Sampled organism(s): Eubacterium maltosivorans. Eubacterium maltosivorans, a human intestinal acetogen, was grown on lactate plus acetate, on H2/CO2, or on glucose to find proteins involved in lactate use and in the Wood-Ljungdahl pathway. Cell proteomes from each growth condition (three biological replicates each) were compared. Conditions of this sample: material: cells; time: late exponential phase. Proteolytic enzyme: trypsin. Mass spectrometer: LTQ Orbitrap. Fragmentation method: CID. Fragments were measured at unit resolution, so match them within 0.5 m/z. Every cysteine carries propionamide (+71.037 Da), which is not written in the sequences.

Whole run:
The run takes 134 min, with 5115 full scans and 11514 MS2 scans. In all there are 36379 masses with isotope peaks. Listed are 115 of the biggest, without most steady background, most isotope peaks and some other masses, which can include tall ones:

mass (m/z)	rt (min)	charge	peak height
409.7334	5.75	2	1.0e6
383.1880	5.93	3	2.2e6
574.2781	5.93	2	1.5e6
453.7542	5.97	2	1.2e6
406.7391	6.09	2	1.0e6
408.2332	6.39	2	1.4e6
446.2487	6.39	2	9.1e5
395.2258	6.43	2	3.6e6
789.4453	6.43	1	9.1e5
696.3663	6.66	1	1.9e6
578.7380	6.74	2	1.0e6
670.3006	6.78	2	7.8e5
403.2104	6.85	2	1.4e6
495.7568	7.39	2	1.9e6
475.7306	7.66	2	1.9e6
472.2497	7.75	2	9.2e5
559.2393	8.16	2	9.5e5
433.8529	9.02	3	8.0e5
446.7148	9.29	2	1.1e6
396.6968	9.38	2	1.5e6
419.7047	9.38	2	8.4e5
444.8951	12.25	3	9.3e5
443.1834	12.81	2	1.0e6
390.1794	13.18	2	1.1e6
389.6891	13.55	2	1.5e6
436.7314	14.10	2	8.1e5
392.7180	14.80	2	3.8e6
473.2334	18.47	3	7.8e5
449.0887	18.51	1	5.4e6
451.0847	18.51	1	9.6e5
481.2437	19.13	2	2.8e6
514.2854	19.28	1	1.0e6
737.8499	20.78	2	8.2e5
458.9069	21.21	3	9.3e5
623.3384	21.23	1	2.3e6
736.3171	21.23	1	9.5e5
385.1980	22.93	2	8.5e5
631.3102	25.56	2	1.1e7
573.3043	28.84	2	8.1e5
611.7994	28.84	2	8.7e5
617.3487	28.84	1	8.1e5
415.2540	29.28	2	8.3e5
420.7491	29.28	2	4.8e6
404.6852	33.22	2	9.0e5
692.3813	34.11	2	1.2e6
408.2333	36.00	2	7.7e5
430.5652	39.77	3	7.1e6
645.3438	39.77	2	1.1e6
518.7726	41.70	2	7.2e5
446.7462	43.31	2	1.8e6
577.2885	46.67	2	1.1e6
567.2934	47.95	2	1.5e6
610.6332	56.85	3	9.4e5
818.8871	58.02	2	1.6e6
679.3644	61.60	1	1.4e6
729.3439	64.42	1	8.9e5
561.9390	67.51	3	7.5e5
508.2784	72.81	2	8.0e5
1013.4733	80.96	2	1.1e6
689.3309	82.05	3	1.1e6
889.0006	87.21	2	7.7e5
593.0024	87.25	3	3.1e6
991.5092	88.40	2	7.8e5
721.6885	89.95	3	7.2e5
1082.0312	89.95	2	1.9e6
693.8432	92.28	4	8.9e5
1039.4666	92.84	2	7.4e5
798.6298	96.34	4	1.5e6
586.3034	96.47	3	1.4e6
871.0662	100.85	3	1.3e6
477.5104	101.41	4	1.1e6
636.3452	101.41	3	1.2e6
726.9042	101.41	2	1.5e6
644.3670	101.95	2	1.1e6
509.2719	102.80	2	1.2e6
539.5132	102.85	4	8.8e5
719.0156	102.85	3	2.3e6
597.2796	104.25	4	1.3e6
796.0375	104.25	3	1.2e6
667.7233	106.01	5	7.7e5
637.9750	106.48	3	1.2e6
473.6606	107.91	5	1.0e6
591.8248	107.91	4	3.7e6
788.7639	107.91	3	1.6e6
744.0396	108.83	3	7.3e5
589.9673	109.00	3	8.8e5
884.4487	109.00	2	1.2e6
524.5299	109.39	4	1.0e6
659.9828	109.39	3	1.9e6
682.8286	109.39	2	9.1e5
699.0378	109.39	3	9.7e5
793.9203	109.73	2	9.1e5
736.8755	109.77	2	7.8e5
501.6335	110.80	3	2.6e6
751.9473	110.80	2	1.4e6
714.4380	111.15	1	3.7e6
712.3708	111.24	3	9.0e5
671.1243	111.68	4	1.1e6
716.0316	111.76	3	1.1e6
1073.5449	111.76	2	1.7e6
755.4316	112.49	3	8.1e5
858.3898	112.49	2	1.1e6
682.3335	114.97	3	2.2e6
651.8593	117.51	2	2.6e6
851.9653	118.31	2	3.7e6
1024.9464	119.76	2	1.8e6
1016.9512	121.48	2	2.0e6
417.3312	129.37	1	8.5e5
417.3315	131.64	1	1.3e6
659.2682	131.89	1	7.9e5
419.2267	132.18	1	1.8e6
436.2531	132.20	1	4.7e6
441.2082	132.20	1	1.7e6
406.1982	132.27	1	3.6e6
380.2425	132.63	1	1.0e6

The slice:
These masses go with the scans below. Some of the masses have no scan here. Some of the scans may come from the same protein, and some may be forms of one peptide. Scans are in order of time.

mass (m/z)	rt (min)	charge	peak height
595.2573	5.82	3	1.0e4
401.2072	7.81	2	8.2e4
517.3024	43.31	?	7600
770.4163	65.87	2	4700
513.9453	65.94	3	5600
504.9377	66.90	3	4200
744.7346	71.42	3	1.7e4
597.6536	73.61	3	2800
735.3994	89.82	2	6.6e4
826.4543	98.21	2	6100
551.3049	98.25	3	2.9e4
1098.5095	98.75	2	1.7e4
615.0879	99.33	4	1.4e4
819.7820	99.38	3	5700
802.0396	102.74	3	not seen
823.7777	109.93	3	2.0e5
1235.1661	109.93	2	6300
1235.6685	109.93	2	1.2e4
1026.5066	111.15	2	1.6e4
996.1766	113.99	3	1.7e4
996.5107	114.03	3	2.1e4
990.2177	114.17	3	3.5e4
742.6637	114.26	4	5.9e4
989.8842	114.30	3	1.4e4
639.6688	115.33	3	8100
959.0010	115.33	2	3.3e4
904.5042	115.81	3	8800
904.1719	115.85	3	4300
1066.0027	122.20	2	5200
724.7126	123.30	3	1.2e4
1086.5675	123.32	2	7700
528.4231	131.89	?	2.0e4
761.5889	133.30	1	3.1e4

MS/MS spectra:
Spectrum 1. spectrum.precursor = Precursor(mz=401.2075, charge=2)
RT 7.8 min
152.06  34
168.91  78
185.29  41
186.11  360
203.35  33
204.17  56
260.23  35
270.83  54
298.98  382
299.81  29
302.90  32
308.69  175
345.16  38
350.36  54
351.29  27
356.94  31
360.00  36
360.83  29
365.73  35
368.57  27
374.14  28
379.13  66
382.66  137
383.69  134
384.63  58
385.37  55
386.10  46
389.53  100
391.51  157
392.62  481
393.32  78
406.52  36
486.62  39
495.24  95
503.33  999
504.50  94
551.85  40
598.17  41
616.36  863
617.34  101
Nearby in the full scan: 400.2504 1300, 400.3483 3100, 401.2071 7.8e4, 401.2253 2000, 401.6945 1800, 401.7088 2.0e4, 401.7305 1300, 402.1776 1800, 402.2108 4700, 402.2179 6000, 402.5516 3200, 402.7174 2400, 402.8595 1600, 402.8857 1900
Sequences that fit:
* ANLPSDGK | highly likely, 85%
From: DNA-directed RNA polymerase subunit beta (rpoB, A0A4P9C8F8)
Peak labels:
m/z 186.11: b2
m/z 204.17: y2
m/z 308.69: y6 2+
m/z 365.73: y7 2+
m/z 379.13: b4-NH3
m/z 392.62: precursor-H2O 2+
m/z 503.33: y5
m/z 504.50: y5 13C
m/z 616.36: y6
m/z 617.34: y6 13C

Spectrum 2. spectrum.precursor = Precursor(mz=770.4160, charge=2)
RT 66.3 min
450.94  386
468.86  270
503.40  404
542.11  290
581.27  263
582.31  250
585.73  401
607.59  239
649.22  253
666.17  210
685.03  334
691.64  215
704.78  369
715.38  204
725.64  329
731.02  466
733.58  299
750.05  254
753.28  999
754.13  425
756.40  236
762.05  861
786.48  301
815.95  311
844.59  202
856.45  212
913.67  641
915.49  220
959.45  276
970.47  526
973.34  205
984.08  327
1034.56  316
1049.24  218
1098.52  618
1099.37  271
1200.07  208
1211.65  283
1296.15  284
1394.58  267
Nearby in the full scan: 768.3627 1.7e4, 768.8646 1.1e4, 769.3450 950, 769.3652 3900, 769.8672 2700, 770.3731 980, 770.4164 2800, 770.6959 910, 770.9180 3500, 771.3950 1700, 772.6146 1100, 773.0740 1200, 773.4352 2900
Sequences that fit:
* SAGIIGAGGAGFPTHVK | highly likely, 90%
From: Electron transport complex protein RnfC (CPZ25_010660, A0A4P9C8F2)
Peak labels:
m/z 581.27: y5
m/z 691.64: y15 2+
m/z 856.45: y8
m/z 959.45: b12
m/z 970.47: y10
m/z 1098.52: y12
m/z 1099.37: y12 13C
m/z 1211.65: y13

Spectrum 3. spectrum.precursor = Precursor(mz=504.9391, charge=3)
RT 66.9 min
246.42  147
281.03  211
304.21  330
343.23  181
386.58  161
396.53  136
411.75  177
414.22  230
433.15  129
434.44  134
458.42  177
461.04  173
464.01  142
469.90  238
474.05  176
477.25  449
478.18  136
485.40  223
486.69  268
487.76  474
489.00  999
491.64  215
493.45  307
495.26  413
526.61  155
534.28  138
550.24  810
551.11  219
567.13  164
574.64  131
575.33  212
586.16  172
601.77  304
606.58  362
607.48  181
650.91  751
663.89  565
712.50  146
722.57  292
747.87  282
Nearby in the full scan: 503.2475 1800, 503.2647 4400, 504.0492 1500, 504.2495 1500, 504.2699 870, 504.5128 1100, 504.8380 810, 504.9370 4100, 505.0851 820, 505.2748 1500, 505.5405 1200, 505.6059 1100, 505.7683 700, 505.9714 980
Sequences that fit:
* GENIPKPGIPESFK | highly likely, 90%
From: DNA-directed RNA polymerase subunit beta (rpoB, A0A4P9C8F8)
Peak labels:
m/z 304.21: y5 2+
m/z 414.22: b4
m/z 550.24: y10 2+
m/z 567.13: b11 2+
m/z 663.89: y12 2+

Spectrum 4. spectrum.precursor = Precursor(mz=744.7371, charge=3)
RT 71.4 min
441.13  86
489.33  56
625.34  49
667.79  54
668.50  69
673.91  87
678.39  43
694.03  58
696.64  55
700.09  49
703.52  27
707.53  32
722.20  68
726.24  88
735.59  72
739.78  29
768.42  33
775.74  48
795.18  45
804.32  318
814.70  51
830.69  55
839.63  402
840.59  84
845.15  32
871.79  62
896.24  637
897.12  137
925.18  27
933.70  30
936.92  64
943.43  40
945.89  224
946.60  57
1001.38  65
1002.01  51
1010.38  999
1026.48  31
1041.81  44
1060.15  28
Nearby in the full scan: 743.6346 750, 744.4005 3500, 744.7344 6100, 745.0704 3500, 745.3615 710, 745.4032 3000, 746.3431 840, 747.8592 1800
Sequences that fit:
* LVEVIAGYHTSQETVDTIKK at M+1 | highly likely, 90%
From: 3-hydroxybutyryl-CoA dehydrogenase (CPZ25_015205, A0A4P9CAI7)
Peak labels:
m/z 441.13: b4
m/z 489.33: y4
m/z 673.91: y18 3+
m/z 694.03: y12 2+
m/z 703.52: y6
m/z 804.32: y7
m/z 839.63: y15 2+
m/z 896.24: y16 2+
m/z 945.89: y17 2+
m/z 1010.38: y18 2+

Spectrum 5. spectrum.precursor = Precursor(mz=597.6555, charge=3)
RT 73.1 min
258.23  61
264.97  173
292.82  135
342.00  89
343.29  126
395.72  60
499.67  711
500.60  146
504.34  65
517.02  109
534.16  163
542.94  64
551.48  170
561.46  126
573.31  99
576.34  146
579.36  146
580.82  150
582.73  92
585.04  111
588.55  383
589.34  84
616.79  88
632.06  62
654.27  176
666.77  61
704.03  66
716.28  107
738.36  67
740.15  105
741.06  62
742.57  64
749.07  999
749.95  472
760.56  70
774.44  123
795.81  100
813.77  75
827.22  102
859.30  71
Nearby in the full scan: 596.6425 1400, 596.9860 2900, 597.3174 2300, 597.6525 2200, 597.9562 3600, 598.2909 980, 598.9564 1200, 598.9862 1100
Sequences that fit: no reliable match

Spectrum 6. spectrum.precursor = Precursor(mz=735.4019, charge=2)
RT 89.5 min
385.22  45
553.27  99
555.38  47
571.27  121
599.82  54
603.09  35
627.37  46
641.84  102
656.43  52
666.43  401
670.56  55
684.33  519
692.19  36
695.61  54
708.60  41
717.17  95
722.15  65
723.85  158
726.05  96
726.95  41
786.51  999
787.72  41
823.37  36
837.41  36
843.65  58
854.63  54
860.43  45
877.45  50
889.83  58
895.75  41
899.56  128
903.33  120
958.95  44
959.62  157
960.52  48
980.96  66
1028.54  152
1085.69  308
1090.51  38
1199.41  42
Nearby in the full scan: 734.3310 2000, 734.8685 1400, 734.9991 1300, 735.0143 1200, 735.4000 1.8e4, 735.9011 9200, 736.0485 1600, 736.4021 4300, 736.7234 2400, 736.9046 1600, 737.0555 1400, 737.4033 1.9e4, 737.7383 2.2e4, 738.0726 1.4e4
Sequences that fit:
* GTLIGEIPEGSLGAR | highly likely, 90%
From: Electron transport complex protein RnfC (CPZ25_010660, A0A4P9C8F2)
Peak labels:
m/z 385.22: b4
m/z 553.27: b6-H2O
m/z 571.27: b6
m/z 599.82: y12 2+
m/z 666.43: b7-H2O
m/z 684.33: b7
m/z 786.51: y8
m/z 899.56: y9
m/z 1028.54: y10
m/z 1085.69: y11

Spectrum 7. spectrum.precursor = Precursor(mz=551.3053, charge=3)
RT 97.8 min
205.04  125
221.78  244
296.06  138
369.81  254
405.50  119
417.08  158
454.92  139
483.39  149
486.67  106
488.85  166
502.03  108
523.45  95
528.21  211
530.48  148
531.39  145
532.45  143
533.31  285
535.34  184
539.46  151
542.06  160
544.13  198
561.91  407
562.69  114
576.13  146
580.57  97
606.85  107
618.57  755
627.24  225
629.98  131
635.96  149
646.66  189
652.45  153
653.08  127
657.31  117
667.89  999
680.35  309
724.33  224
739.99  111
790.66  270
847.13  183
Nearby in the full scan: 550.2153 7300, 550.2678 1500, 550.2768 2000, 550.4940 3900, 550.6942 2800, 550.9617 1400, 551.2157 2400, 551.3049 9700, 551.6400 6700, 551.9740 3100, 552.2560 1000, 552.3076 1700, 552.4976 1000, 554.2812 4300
Sequences that fit:
* GFIVLPSDHPLIESK | almost certain, 99%
From: Electron transport complex protein RnfC (CPZ25_010660, A0A4P9C8F2)
Peak labels:
m/z 205.04: b2
m/z 417.08: b4
m/z 483.39: y13 3+ or b9 2+
m/z 561.91: y10 2+
m/z 618.57: y11 2+
m/z 627.24: b6
m/z 667.89: y12 2+
m/z 724.33: y13 2+

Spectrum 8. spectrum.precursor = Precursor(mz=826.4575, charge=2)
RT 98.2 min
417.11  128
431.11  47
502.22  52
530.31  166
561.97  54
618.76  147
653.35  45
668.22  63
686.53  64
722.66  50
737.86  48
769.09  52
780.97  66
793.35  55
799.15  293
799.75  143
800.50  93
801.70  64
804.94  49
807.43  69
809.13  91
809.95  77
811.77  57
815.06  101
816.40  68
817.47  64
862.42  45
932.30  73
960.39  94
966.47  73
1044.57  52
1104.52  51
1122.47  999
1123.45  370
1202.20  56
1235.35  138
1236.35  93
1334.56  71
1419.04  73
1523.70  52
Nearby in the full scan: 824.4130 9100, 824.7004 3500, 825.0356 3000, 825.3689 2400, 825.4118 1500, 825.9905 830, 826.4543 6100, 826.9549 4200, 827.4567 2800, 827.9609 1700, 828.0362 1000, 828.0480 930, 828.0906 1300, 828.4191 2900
Same neutral mass as scan 7, in a different charge state and at about the same time. Shared peaks include scan 7's b4, y10 2+ and y11 2+.
Sequences that fit:
* GFIVLPSDHPLIESK | highly likely, 90%
From: Electron transport complex protein RnfC (CPZ25_010660, A0A4P9C8F2)
Peak labels:
m/z 417.11: b4
m/z 502.22: a5
m/z 530.31: b5
m/z 561.97: y10 2+
m/z 618.76: y11 2+
m/z 966.47: b9
m/z 1104.52: y10-H2O
m/z 1122.47: y10
m/z 1123.45: y10 13C
m/z 1235.35: y11
m/z 1236.35: y11 13C
m/z 1334.56: y12

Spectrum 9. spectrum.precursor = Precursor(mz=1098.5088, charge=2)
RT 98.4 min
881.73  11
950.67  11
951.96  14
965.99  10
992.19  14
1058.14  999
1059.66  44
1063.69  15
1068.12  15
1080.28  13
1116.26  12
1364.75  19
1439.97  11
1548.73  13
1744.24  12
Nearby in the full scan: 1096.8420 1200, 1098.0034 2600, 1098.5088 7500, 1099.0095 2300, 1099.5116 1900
Sequences that fit: no reliable match

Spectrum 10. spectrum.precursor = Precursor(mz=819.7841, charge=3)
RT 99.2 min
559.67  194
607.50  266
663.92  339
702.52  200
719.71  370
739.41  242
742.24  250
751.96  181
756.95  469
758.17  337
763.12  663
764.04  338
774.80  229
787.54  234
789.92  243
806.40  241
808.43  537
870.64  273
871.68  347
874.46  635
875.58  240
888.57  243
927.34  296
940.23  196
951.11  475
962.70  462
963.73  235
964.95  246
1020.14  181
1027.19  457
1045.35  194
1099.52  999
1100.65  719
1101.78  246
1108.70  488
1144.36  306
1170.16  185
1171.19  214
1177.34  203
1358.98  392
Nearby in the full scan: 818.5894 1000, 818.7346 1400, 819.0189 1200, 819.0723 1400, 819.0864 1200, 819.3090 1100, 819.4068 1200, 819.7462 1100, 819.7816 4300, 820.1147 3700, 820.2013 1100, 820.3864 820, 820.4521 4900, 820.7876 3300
Sequences that fit:
* VAAYEAIVKGENIPKPGIPESFK | almost certain, 99%
From: DNA-directed RNA polymerase subunit beta (rpoB, A0A4P9C8F8)
Peak labels:
m/z 607.50: y5
m/z 663.92: y12 2+
m/z 702.52: y6-H2O
m/z 719.71: b14-H2O 2+ or y13-H2O 2+
m/z 756.95: y14 2+
m/z 763.12: y21 3+
m/z 870.64: y16 2+
m/z 874.46: y8
m/z 875.58: y8 13C
m/z 927.34: y17 2+
m/z 962.70: y18 2+
m/z 1027.19: y19 2+
m/z 1099.52: y10
m/z 1100.65: y10 13C
m/z 1108.70: y20 2+
m/z 1144.36: y21 2+
m/z 1358.98: b13

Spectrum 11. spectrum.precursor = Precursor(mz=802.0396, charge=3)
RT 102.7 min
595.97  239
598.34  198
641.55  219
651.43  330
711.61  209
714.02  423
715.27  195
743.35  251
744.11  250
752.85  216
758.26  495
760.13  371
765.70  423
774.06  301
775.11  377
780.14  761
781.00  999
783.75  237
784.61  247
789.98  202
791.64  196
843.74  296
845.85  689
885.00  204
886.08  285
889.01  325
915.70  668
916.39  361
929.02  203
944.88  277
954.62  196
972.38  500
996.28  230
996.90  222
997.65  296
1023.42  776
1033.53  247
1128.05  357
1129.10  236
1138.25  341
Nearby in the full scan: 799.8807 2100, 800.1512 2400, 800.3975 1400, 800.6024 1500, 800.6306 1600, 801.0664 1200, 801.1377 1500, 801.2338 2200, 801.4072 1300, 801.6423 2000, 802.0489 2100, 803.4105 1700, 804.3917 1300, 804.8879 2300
Sequences that fit:
* DSGVCAIAGEAGTVEFVDADHIR at M+1 | about even, 45%
From: DNA-directed RNA polymerase subunit beta (rpoB, A0A4P9C8F8), if the peptide is right
Peak labels:
m/z 651.43: y11 2+
m/z 715.27: y13 2+
m/z 780.14: y14 2+
m/z 781.00: b16-H2O 2+
m/z 789.98: b16 2+
m/z 972.38: y8
m/z 1023.42: y19 2+

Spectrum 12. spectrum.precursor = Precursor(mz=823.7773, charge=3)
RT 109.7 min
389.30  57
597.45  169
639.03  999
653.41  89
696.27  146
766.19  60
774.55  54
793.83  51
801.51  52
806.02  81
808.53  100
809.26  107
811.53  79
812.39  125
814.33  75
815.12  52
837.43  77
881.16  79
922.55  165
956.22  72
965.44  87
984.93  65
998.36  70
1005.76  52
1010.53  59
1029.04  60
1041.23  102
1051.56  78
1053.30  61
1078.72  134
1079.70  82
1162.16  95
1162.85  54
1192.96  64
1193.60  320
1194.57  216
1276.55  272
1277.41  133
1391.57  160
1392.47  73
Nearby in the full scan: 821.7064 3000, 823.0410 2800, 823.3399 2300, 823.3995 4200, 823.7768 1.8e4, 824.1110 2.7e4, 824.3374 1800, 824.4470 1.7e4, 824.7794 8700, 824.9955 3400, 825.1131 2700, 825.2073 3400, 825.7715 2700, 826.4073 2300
Sequences that fit:
* ALKPAGTVVQLDPQESADFLLEK | highly likely, 90%
From: Electron transfer flavoprotein small subunit (CPZ25_015215, A0A4P9CAI9)
Peak labels:
m/z 389.30: y3
m/z 597.45: b12 2+
m/z 639.03: y11 2+
m/z 696.27: y12 2+
m/z 774.55: b15 2+
m/z 837.43: b9
m/z 922.55: y8
m/z 965.44: b10
m/z 1041.23: b20 2+
m/z 1051.56: y9
m/z 1078.72: b11
m/z 1079.70: b11 13C
m/z 1162.16: b22 2+
m/z 1193.60: b12
m/z 1194.57: b12 13C
m/z 1276.55: y11
m/z 1277.41: y11 13C
m/z 1391.57: y12
m/z 1392.47: y12 13C

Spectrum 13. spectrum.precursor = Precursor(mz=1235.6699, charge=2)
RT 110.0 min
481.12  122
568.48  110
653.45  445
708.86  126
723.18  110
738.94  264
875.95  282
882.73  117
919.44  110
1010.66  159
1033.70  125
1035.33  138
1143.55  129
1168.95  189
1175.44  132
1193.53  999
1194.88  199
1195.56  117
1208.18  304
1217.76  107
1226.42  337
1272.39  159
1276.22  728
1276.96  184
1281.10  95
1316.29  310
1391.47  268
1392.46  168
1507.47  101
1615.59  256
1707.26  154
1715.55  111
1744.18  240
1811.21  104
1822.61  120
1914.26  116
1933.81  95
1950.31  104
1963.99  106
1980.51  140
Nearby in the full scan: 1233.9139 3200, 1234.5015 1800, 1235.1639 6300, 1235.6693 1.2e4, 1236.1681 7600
Sequences that fit:
* ALKPAGTVVQLDPQESADFLLEK at M+1 | about even, 60%
From: Electron transfer flavoprotein small subunit (CPZ25_015215, A0A4P9CAI9), if the peptide is right
Peak labels:
m/z 481.12: b5
m/z 1175.44: b12-H2O
m/z 1193.53: b12
m/z 1226.42: precursor-H2O 2+
m/z 1272.39: b13-H2O
m/z 1276.22: y11
m/z 1391.47: y12
m/z 1392.46: y12 13C
m/z 1615.59: y14-NH3

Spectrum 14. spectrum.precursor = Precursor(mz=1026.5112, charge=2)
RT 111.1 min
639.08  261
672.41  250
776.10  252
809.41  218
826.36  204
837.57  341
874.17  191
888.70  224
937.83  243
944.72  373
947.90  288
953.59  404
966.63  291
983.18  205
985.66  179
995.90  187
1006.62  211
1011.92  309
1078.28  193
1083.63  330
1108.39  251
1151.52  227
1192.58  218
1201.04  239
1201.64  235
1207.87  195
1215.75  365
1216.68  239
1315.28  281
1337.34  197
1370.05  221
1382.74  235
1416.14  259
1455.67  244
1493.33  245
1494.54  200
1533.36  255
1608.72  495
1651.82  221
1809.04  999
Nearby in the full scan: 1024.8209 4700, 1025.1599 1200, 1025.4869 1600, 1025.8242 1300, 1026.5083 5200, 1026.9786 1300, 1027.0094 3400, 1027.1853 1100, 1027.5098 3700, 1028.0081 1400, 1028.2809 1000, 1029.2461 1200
Sequences that fit:
* DFVTVAPDRVDFMDISPK | about even, 50%
From: DNA-directed RNA polymerase subunit beta (rpoB, A0A4P9C8F8), if the peptide is right
Peak labels:
m/z 672.41: y6-H2O
m/z 837.57: y7
m/z 953.59: b17 2+
m/z 1083.63: b10-NH3
m/z 1207.87: y10
m/z 1215.75: b11
m/z 1216.68: b11 13C
m/z 1608.72: b14
m/z 1809.04: b16

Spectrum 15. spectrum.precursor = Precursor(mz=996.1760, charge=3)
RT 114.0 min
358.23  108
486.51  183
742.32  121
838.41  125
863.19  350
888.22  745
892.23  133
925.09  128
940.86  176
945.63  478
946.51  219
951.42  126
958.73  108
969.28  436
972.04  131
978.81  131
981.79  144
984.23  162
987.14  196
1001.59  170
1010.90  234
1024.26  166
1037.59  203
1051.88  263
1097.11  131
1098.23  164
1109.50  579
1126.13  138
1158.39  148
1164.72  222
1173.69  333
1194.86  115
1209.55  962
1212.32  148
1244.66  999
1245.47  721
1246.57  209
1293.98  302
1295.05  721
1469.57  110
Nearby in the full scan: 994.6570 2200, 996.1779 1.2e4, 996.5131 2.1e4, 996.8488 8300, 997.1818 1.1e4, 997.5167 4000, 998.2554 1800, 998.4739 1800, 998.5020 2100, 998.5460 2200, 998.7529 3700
Sequences that fit:
* ITGQVAAEDVIDPETGEVLAEEGQIFKK | highly likely, 90%
From: DNA-directed RNA polymerase subunit beta (rpoB, A0A4P9C8F8)
Peak labels:
m/z 742.32: a8
m/z 863.19: y24 3+ or b17 2+
m/z 888.22: y16 2+
m/z 925.09: y26 3+
m/z 945.63: y17 2+
m/z 958.73: y27 3+
m/z 969.28: b19 2+
m/z 1051.88: y19 2+
m/z 1109.50: y20 2+
m/z 1164.72: y21-H2O 2+
m/z 1173.69: y21 2+
m/z 1209.55: y22 2+
m/z 1244.66: y23 2+
m/z 1293.98: y24 2+

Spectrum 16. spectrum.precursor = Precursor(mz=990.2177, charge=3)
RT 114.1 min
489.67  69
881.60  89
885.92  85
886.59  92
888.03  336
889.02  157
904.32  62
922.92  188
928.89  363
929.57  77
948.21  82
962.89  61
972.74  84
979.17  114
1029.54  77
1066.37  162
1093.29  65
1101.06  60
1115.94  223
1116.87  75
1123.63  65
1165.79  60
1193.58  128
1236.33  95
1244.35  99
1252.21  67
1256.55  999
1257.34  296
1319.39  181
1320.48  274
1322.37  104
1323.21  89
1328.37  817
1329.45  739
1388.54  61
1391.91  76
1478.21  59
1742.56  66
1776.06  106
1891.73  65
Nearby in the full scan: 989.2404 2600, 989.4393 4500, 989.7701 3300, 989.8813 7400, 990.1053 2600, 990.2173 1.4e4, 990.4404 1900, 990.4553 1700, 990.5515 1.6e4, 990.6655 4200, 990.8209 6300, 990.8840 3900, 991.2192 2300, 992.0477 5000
Sequences that fit:
* ALKPAGTVVQLDPQESADFLLEKLKEK at M+1 | more likely than not, 80%
* ALKPAGTVVQLDPQ(+0.98)ESADFLLEKLKEK | less likely, 10%
From: Electron transfer flavoprotein small subunit (CPZ25_015215, A0A4P9CAI9)
Peak labels for the first candidate:
m/z 885.92: y24 3+
m/z 888.03: y15 2+
m/z 928.89: y25 3+
m/z 1066.37: y18 2+
m/z 1115.94: y19 2+
m/z 1193.58: b12
m/z 1244.35: y22 2+
m/z 1319.39: y24-H2O 2+
m/z 1328.37: y24 2+

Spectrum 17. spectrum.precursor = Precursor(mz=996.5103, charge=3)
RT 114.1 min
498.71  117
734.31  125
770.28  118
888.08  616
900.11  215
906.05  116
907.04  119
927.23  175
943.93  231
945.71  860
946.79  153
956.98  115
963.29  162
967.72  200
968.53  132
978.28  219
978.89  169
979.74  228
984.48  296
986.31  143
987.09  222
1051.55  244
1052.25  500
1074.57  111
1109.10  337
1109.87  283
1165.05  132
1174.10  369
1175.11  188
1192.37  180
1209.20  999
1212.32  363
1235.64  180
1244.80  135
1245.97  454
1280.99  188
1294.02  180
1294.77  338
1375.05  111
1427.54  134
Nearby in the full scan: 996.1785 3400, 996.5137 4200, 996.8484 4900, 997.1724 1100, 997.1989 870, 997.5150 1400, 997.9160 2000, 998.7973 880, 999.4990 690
Sequences that fit:
* ITGQVAAEDVIDPETGEVLAEEGQIFKK at M+1 | highly likely, 85%
From: DNA-directed RNA polymerase subunit beta (rpoB, A0A4P9C8F8)
Peak labels:
m/z 770.28: b8 or b15 2+
m/z 888.08: y16 2+
m/z 906.05: y25 3+
m/z 945.71: y17 2+
m/z 978.28: y8
m/z 984.48: b10
m/z 1051.55: y19 2+
m/z 1109.10: y20 2+
m/z 1209.20: y22 2+
m/z 1212.32: b12
m/z 1235.64: y23-H2O 2+
m/z 1244.80: y23 2+
m/z 1294.02: y24 2+

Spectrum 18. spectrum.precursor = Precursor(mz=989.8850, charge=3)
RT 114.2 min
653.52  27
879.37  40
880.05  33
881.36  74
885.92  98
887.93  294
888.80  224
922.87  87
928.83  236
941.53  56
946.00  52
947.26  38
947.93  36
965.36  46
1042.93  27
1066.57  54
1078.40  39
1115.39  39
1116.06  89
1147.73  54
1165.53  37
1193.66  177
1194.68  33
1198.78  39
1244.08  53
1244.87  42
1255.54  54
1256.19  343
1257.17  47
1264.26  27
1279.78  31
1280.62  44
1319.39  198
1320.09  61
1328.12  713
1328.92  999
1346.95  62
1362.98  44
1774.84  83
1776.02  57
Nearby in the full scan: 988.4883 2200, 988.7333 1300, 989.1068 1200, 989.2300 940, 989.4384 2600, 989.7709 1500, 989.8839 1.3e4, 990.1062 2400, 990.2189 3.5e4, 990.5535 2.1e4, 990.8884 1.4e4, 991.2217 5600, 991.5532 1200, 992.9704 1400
Against scan 12, this peptide measures about 498.32 Da heavier. The peaks in common include scan 12's b10 and b12. Moved by the same mass, divided by the ion's charge: scan 12's y11 to 1774.84 (y15 here), y11 2+ to 887.93 (y15 2+ here).
Sequences that fit:
* ALKPAGTVVQLDPQESADFLLEKLKEK | highly likely, 90%
From: Electron transfer flavoprotein small subunit (CPZ25_015215, A0A4P9CAI9)
Peak labels:
m/z 885.92: y24 3+
m/z 887.93: y15 2+
m/z 922.87: y25-H2O 3+ or y25-NH3 3+
m/z 928.83: y25 3+
m/z 965.36: b10
m/z 1116.06: y19 2+
m/z 1147.73: y9
m/z 1193.66: b12
m/z 1194.68: b12 13C
m/z 1244.08: y22 2+
m/z 1279.78: y23 2+
m/z 1319.39: y24-H2O 2+
m/z 1328.12: y24 2+
m/z 1346.95: b25 2+
m/z 1774.84: y15
m/z 1776.02: y15 13C

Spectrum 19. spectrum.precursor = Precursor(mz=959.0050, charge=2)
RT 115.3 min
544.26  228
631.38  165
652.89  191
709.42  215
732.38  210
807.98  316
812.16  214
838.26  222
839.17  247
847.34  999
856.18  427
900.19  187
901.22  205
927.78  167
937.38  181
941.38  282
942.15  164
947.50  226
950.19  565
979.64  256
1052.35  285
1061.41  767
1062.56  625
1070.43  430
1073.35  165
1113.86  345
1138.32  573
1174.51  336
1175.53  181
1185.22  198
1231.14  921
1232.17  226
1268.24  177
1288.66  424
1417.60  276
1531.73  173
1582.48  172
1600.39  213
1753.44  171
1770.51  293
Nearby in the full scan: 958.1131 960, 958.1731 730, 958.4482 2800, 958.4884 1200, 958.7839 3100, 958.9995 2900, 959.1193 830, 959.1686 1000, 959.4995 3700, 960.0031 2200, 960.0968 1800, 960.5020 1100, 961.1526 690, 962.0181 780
Sequences that fit:
* VWTLENIDVDTSNIGLK | almost certain, 99%
From: Electron transfer flavoprotein small subunit (CPZ25_015215, A0A4P9CAI9)
Peak labels:
m/z 544.26: y5
m/z 631.38: y6
m/z 709.42: y13 2+
m/z 732.38: y7
m/z 838.26: b7-H2O
m/z 839.17: b7-NH3
m/z 847.34: y8
m/z 856.18: b7
m/z 950.19: precursor-H2O 2+
m/z 1052.35: b9-H2O
m/z 1061.41: y10
m/z 1062.56: y10 13C
m/z 1070.43: b9
m/z 1174.51: y11
m/z 1175.53: y11 13C
m/z 1288.66: y12
m/z 1417.60: y13

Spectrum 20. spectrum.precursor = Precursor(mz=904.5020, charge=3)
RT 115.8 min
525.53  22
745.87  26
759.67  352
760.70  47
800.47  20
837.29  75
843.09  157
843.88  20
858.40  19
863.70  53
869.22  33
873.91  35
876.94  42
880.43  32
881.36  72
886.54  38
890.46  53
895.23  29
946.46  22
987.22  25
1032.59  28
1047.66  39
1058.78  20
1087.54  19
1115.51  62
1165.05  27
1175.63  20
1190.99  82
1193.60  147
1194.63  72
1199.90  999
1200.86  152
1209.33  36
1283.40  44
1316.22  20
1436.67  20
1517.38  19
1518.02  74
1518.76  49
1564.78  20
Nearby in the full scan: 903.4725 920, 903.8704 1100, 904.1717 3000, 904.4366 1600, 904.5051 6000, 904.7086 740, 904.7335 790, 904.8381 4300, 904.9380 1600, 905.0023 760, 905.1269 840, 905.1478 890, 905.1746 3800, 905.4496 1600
Sequences that fit:
* ALKPAGTVVQLDPQESADFLLEKLK at M+1 | about even, 55%
* ALKPAGTVVQLDPQ(+0.98)ESADFLLEKLK | less likely, 25%
From: Electron transfer flavoprotein small subunit (CPZ25_015215, A0A4P9CAI9), if the peptide is right
Peak labels for the first candidate:
m/z 759.67: y13 2+
m/z 837.29: b9
m/z 843.09: y23 3+
m/z 890.46: y7
m/z 987.22: y17 2+
m/z 1115.51: y20 2+
m/z 1175.63: b12-H2O
m/z 1190.99: y22-H2O 2+ or y22-NH3 2+
m/z 1193.60: b12
m/z 1194.63: b12 13C
m/z 1199.90: y22 2+

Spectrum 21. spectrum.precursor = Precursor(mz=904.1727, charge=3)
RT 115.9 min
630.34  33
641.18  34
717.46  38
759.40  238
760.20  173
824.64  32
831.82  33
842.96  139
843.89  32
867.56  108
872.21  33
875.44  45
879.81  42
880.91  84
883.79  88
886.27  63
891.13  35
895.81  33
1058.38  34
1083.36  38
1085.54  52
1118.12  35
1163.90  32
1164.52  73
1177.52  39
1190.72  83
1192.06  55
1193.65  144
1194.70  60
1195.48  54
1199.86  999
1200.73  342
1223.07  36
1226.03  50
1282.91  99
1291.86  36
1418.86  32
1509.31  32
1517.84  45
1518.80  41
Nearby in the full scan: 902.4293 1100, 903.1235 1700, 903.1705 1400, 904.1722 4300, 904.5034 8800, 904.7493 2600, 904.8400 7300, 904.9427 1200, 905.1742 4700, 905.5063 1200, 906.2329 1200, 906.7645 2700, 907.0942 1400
Relative to scan 12, the neutral mass is about 241.19 Da heavier. Shared peaks include that scan's b12. Moved by the same mass, divided by the ion's charge: scan 12's b22 2+ to 1282.91 (b24 2+ here), y3 to 630.34 (y5 here), y11 to 1517.84 (y13 here), y11 2+ to 759.40 (y13 2+ here).
Sequences that fit:
* ALKPAGTVVQLDPQESADFLLEKLK | highly likely, 90%
From: Electron transfer flavoprotein small subunit (CPZ25_015215, A0A4P9CAI9)
Peak labels:
m/z 630.34: y5
m/z 759.40: y13 2+
m/z 842.96: y23 3+
m/z 880.91: y24 3+
m/z 1190.72: y22-H2O 2+
m/z 1193.65: b12
m/z 1194.70: b12 13C
m/z 1199.86: y22 2+
m/z 1282.91: b24 2+
m/z 1418.86: b14
m/z 1517.84: y13
m/z 1518.80: y13 13C

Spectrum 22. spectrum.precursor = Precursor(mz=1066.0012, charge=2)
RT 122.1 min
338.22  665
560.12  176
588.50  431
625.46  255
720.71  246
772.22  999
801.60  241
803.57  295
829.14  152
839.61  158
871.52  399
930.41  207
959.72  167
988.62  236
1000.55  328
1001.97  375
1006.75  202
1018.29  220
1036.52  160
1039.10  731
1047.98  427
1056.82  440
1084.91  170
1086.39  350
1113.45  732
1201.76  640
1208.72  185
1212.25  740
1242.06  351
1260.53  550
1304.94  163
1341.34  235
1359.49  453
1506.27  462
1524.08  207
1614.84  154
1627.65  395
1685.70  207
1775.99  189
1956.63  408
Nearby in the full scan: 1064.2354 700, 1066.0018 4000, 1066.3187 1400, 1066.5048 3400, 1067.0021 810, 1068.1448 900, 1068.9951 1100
Sequences that fit:
* AFGLGSNEEILEVFGDDYR | highly likely, 90%
From: DNA-directed RNA polymerase subunit beta (rpoB, A0A4P9C8F8)
Peak labels:
m/z 338.22: y2
m/z 625.46: y5
m/z 772.22: y6
m/z 871.52: y7
m/z 1000.55: y8
m/z 1018.29: b10
m/z 1056.82: precursor-H2O 2+
m/z 1113.45: y9
m/z 1260.53: b12
m/z 1359.49: b13
m/z 1685.70: y14
m/z 1956.63: b18

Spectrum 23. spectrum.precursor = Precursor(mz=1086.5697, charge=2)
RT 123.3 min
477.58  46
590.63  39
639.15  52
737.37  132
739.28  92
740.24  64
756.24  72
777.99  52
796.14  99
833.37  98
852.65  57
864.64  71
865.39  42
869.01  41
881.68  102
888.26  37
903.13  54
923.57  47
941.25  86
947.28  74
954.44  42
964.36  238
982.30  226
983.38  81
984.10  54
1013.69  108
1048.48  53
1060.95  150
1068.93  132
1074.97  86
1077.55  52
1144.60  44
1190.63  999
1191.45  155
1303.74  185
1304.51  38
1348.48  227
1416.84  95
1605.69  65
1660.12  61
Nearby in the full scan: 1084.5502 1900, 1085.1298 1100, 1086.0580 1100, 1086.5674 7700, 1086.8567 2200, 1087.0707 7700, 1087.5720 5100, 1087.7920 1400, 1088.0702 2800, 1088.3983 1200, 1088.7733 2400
Sequences that fit:
* QVVSVATALIPFLENDDANR | highly likely, 90%
From: DNA-directed RNA polymerase subunit beta (rpoB, A0A4P9C8F8)
Peak labels:
m/z 739.28: b8-NH3
m/z 833.37: y7
m/z 852.65: b9-NH3
m/z 923.57: y17 2+
m/z 1013.69: y19-H2O 2+
m/z 1077.55: precursor-H2O 2+
m/z 1190.63: y10
m/z 1191.45: y10 13C
m/z 1303.74: y11
m/z 1416.84: y12
m/z 1660.12: y15

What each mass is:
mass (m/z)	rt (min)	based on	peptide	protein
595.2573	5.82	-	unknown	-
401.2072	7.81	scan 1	ANLPSDGK	rpoB
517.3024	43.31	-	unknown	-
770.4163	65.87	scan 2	SAGIIGAGGAGFPTHVK	Electron transport complex protein RnfC (A0A4P9C8F2)
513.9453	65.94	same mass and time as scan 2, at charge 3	SAGIIGAGGAGFPTHVK	Electron transport complex protein RnfC (A0A4P9C8F2)
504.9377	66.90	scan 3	GENIPKPGIPESFK	rpoB
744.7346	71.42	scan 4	LVEVIAGYHTSQETVDTIKK at M+1	3-hydroxybutyryl-CoA dehydrogenase (A0A4P9CAI7)
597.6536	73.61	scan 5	unknown	-
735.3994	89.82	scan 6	GTLIGEIPEGSLGAR	Electron transport complex protein RnfC (A0A4P9C8F2)
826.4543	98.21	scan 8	GFIVLPSDHPLIESK	Electron transport complex protein RnfC (A0A4P9C8F2)
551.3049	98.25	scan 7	GFIVLPSDHPLIESK	Electron transport complex protein RnfC (A0A4P9C8F2)
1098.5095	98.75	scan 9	unknown	-
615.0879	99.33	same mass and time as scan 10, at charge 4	VAAYEAIVKGENIPKPGIPESFK	rpoB
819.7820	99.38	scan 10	VAAYEAIVKGENIPKPGIPESFK	rpoB
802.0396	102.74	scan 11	DSGVCAIAGEAGTVEFVDADHIR at M+1 (only a guess)	rpoB, if the peptide is right
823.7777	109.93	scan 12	ALKPAGTVVQLDPQESADFLLEK	Electron transfer flavoprotein small subunit (A0A4P9CAI9)
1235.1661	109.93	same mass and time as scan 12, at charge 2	ALKPAGTVVQLDPQESADFLLEK	Electron transfer flavoprotein small subunit (A0A4P9CAI9)
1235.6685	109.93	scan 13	ALKPAGTVVQLDPQESADFLLEK at M+1 (uncertain)	Electron transfer flavoprotein small subunit (A0A4P9CAI9), if the peptide is right
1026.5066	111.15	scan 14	DFVTVAPDRVDFMDISPK (only a guess)	rpoB, if the peptide is right
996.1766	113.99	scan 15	ITGQVAAEDVIDPETGEVLAEEGQIFKK	rpoB
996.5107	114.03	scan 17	ITGQVAAEDVIDPETGEVLAEEGQIFKK at M+1	rpoB
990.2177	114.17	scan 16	ALKPAGTVVQLDPQESADFLLEKLKEK at M+1 (uncertain)	Electron transfer flavoprotein small subunit (A0A4P9CAI9)
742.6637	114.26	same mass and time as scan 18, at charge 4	ALKPAGTVVQLDPQESADFLLEKLKEK	Electron transfer flavoprotein small subunit (A0A4P9CAI9)
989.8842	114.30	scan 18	ALKPAGTVVQLDPQESADFLLEKLKEK	Electron transfer flavoprotein small subunit (A0A4P9CAI9)
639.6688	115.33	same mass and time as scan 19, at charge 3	VWTLENIDVDTSNIGLK	Electron transfer flavoprotein small subunit (A0A4P9CAI9)
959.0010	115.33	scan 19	VWTLENIDVDTSNIGLK	Electron transfer flavoprotein small subunit (A0A4P9CAI9)
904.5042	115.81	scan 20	ALKPAGTVVQLDPQESADFLLEKLK at M+1 (uncertain)	Electron transfer flavoprotein small subunit (A0A4P9CAI9), if the peptide is right
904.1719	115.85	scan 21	ALKPAGTVVQLDPQESADFLLEKLK	Electron transfer flavoprotein small subunit (A0A4P9CAI9)
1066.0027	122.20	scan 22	AFGLGSNEEILEVFGDDYR	rpoB
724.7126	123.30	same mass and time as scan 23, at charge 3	QVVSVATALIPFLENDDANR	rpoB
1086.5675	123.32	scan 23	QVVSVATALIPFLENDDANR	rpoB
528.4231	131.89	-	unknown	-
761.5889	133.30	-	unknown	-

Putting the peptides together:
- Scans 1, 3, 10, 15, 17, 22 and 23: 6 peptides of DNA-directed RNA polymerase subunit beta (rpoB, A0A4P9C8F8). These scans cover residues 199-217, 289-316, 647-666, 1031-1038 and 1131-1153 of its 1229 residues. Scans 11 and 14 may belong here too.
- Scans 2, 6, 7 and 8: 3 peptides of Electron transport complex protein RnfC (CPZ25_010660, A0A4P9C8F2). These scans cover residues 11-27, 224-238 and 406-420 of its 441 residues.
- Scans 12, 16, 18, 19 and 21: 4 peptides of Electron transfer flavoprotein small subunit (CPZ25_015215, A0A4P9CAI9). These scans cover residues 202-218 and 231-257 of its 260 residues. Scans 13 and 20 may belong here too.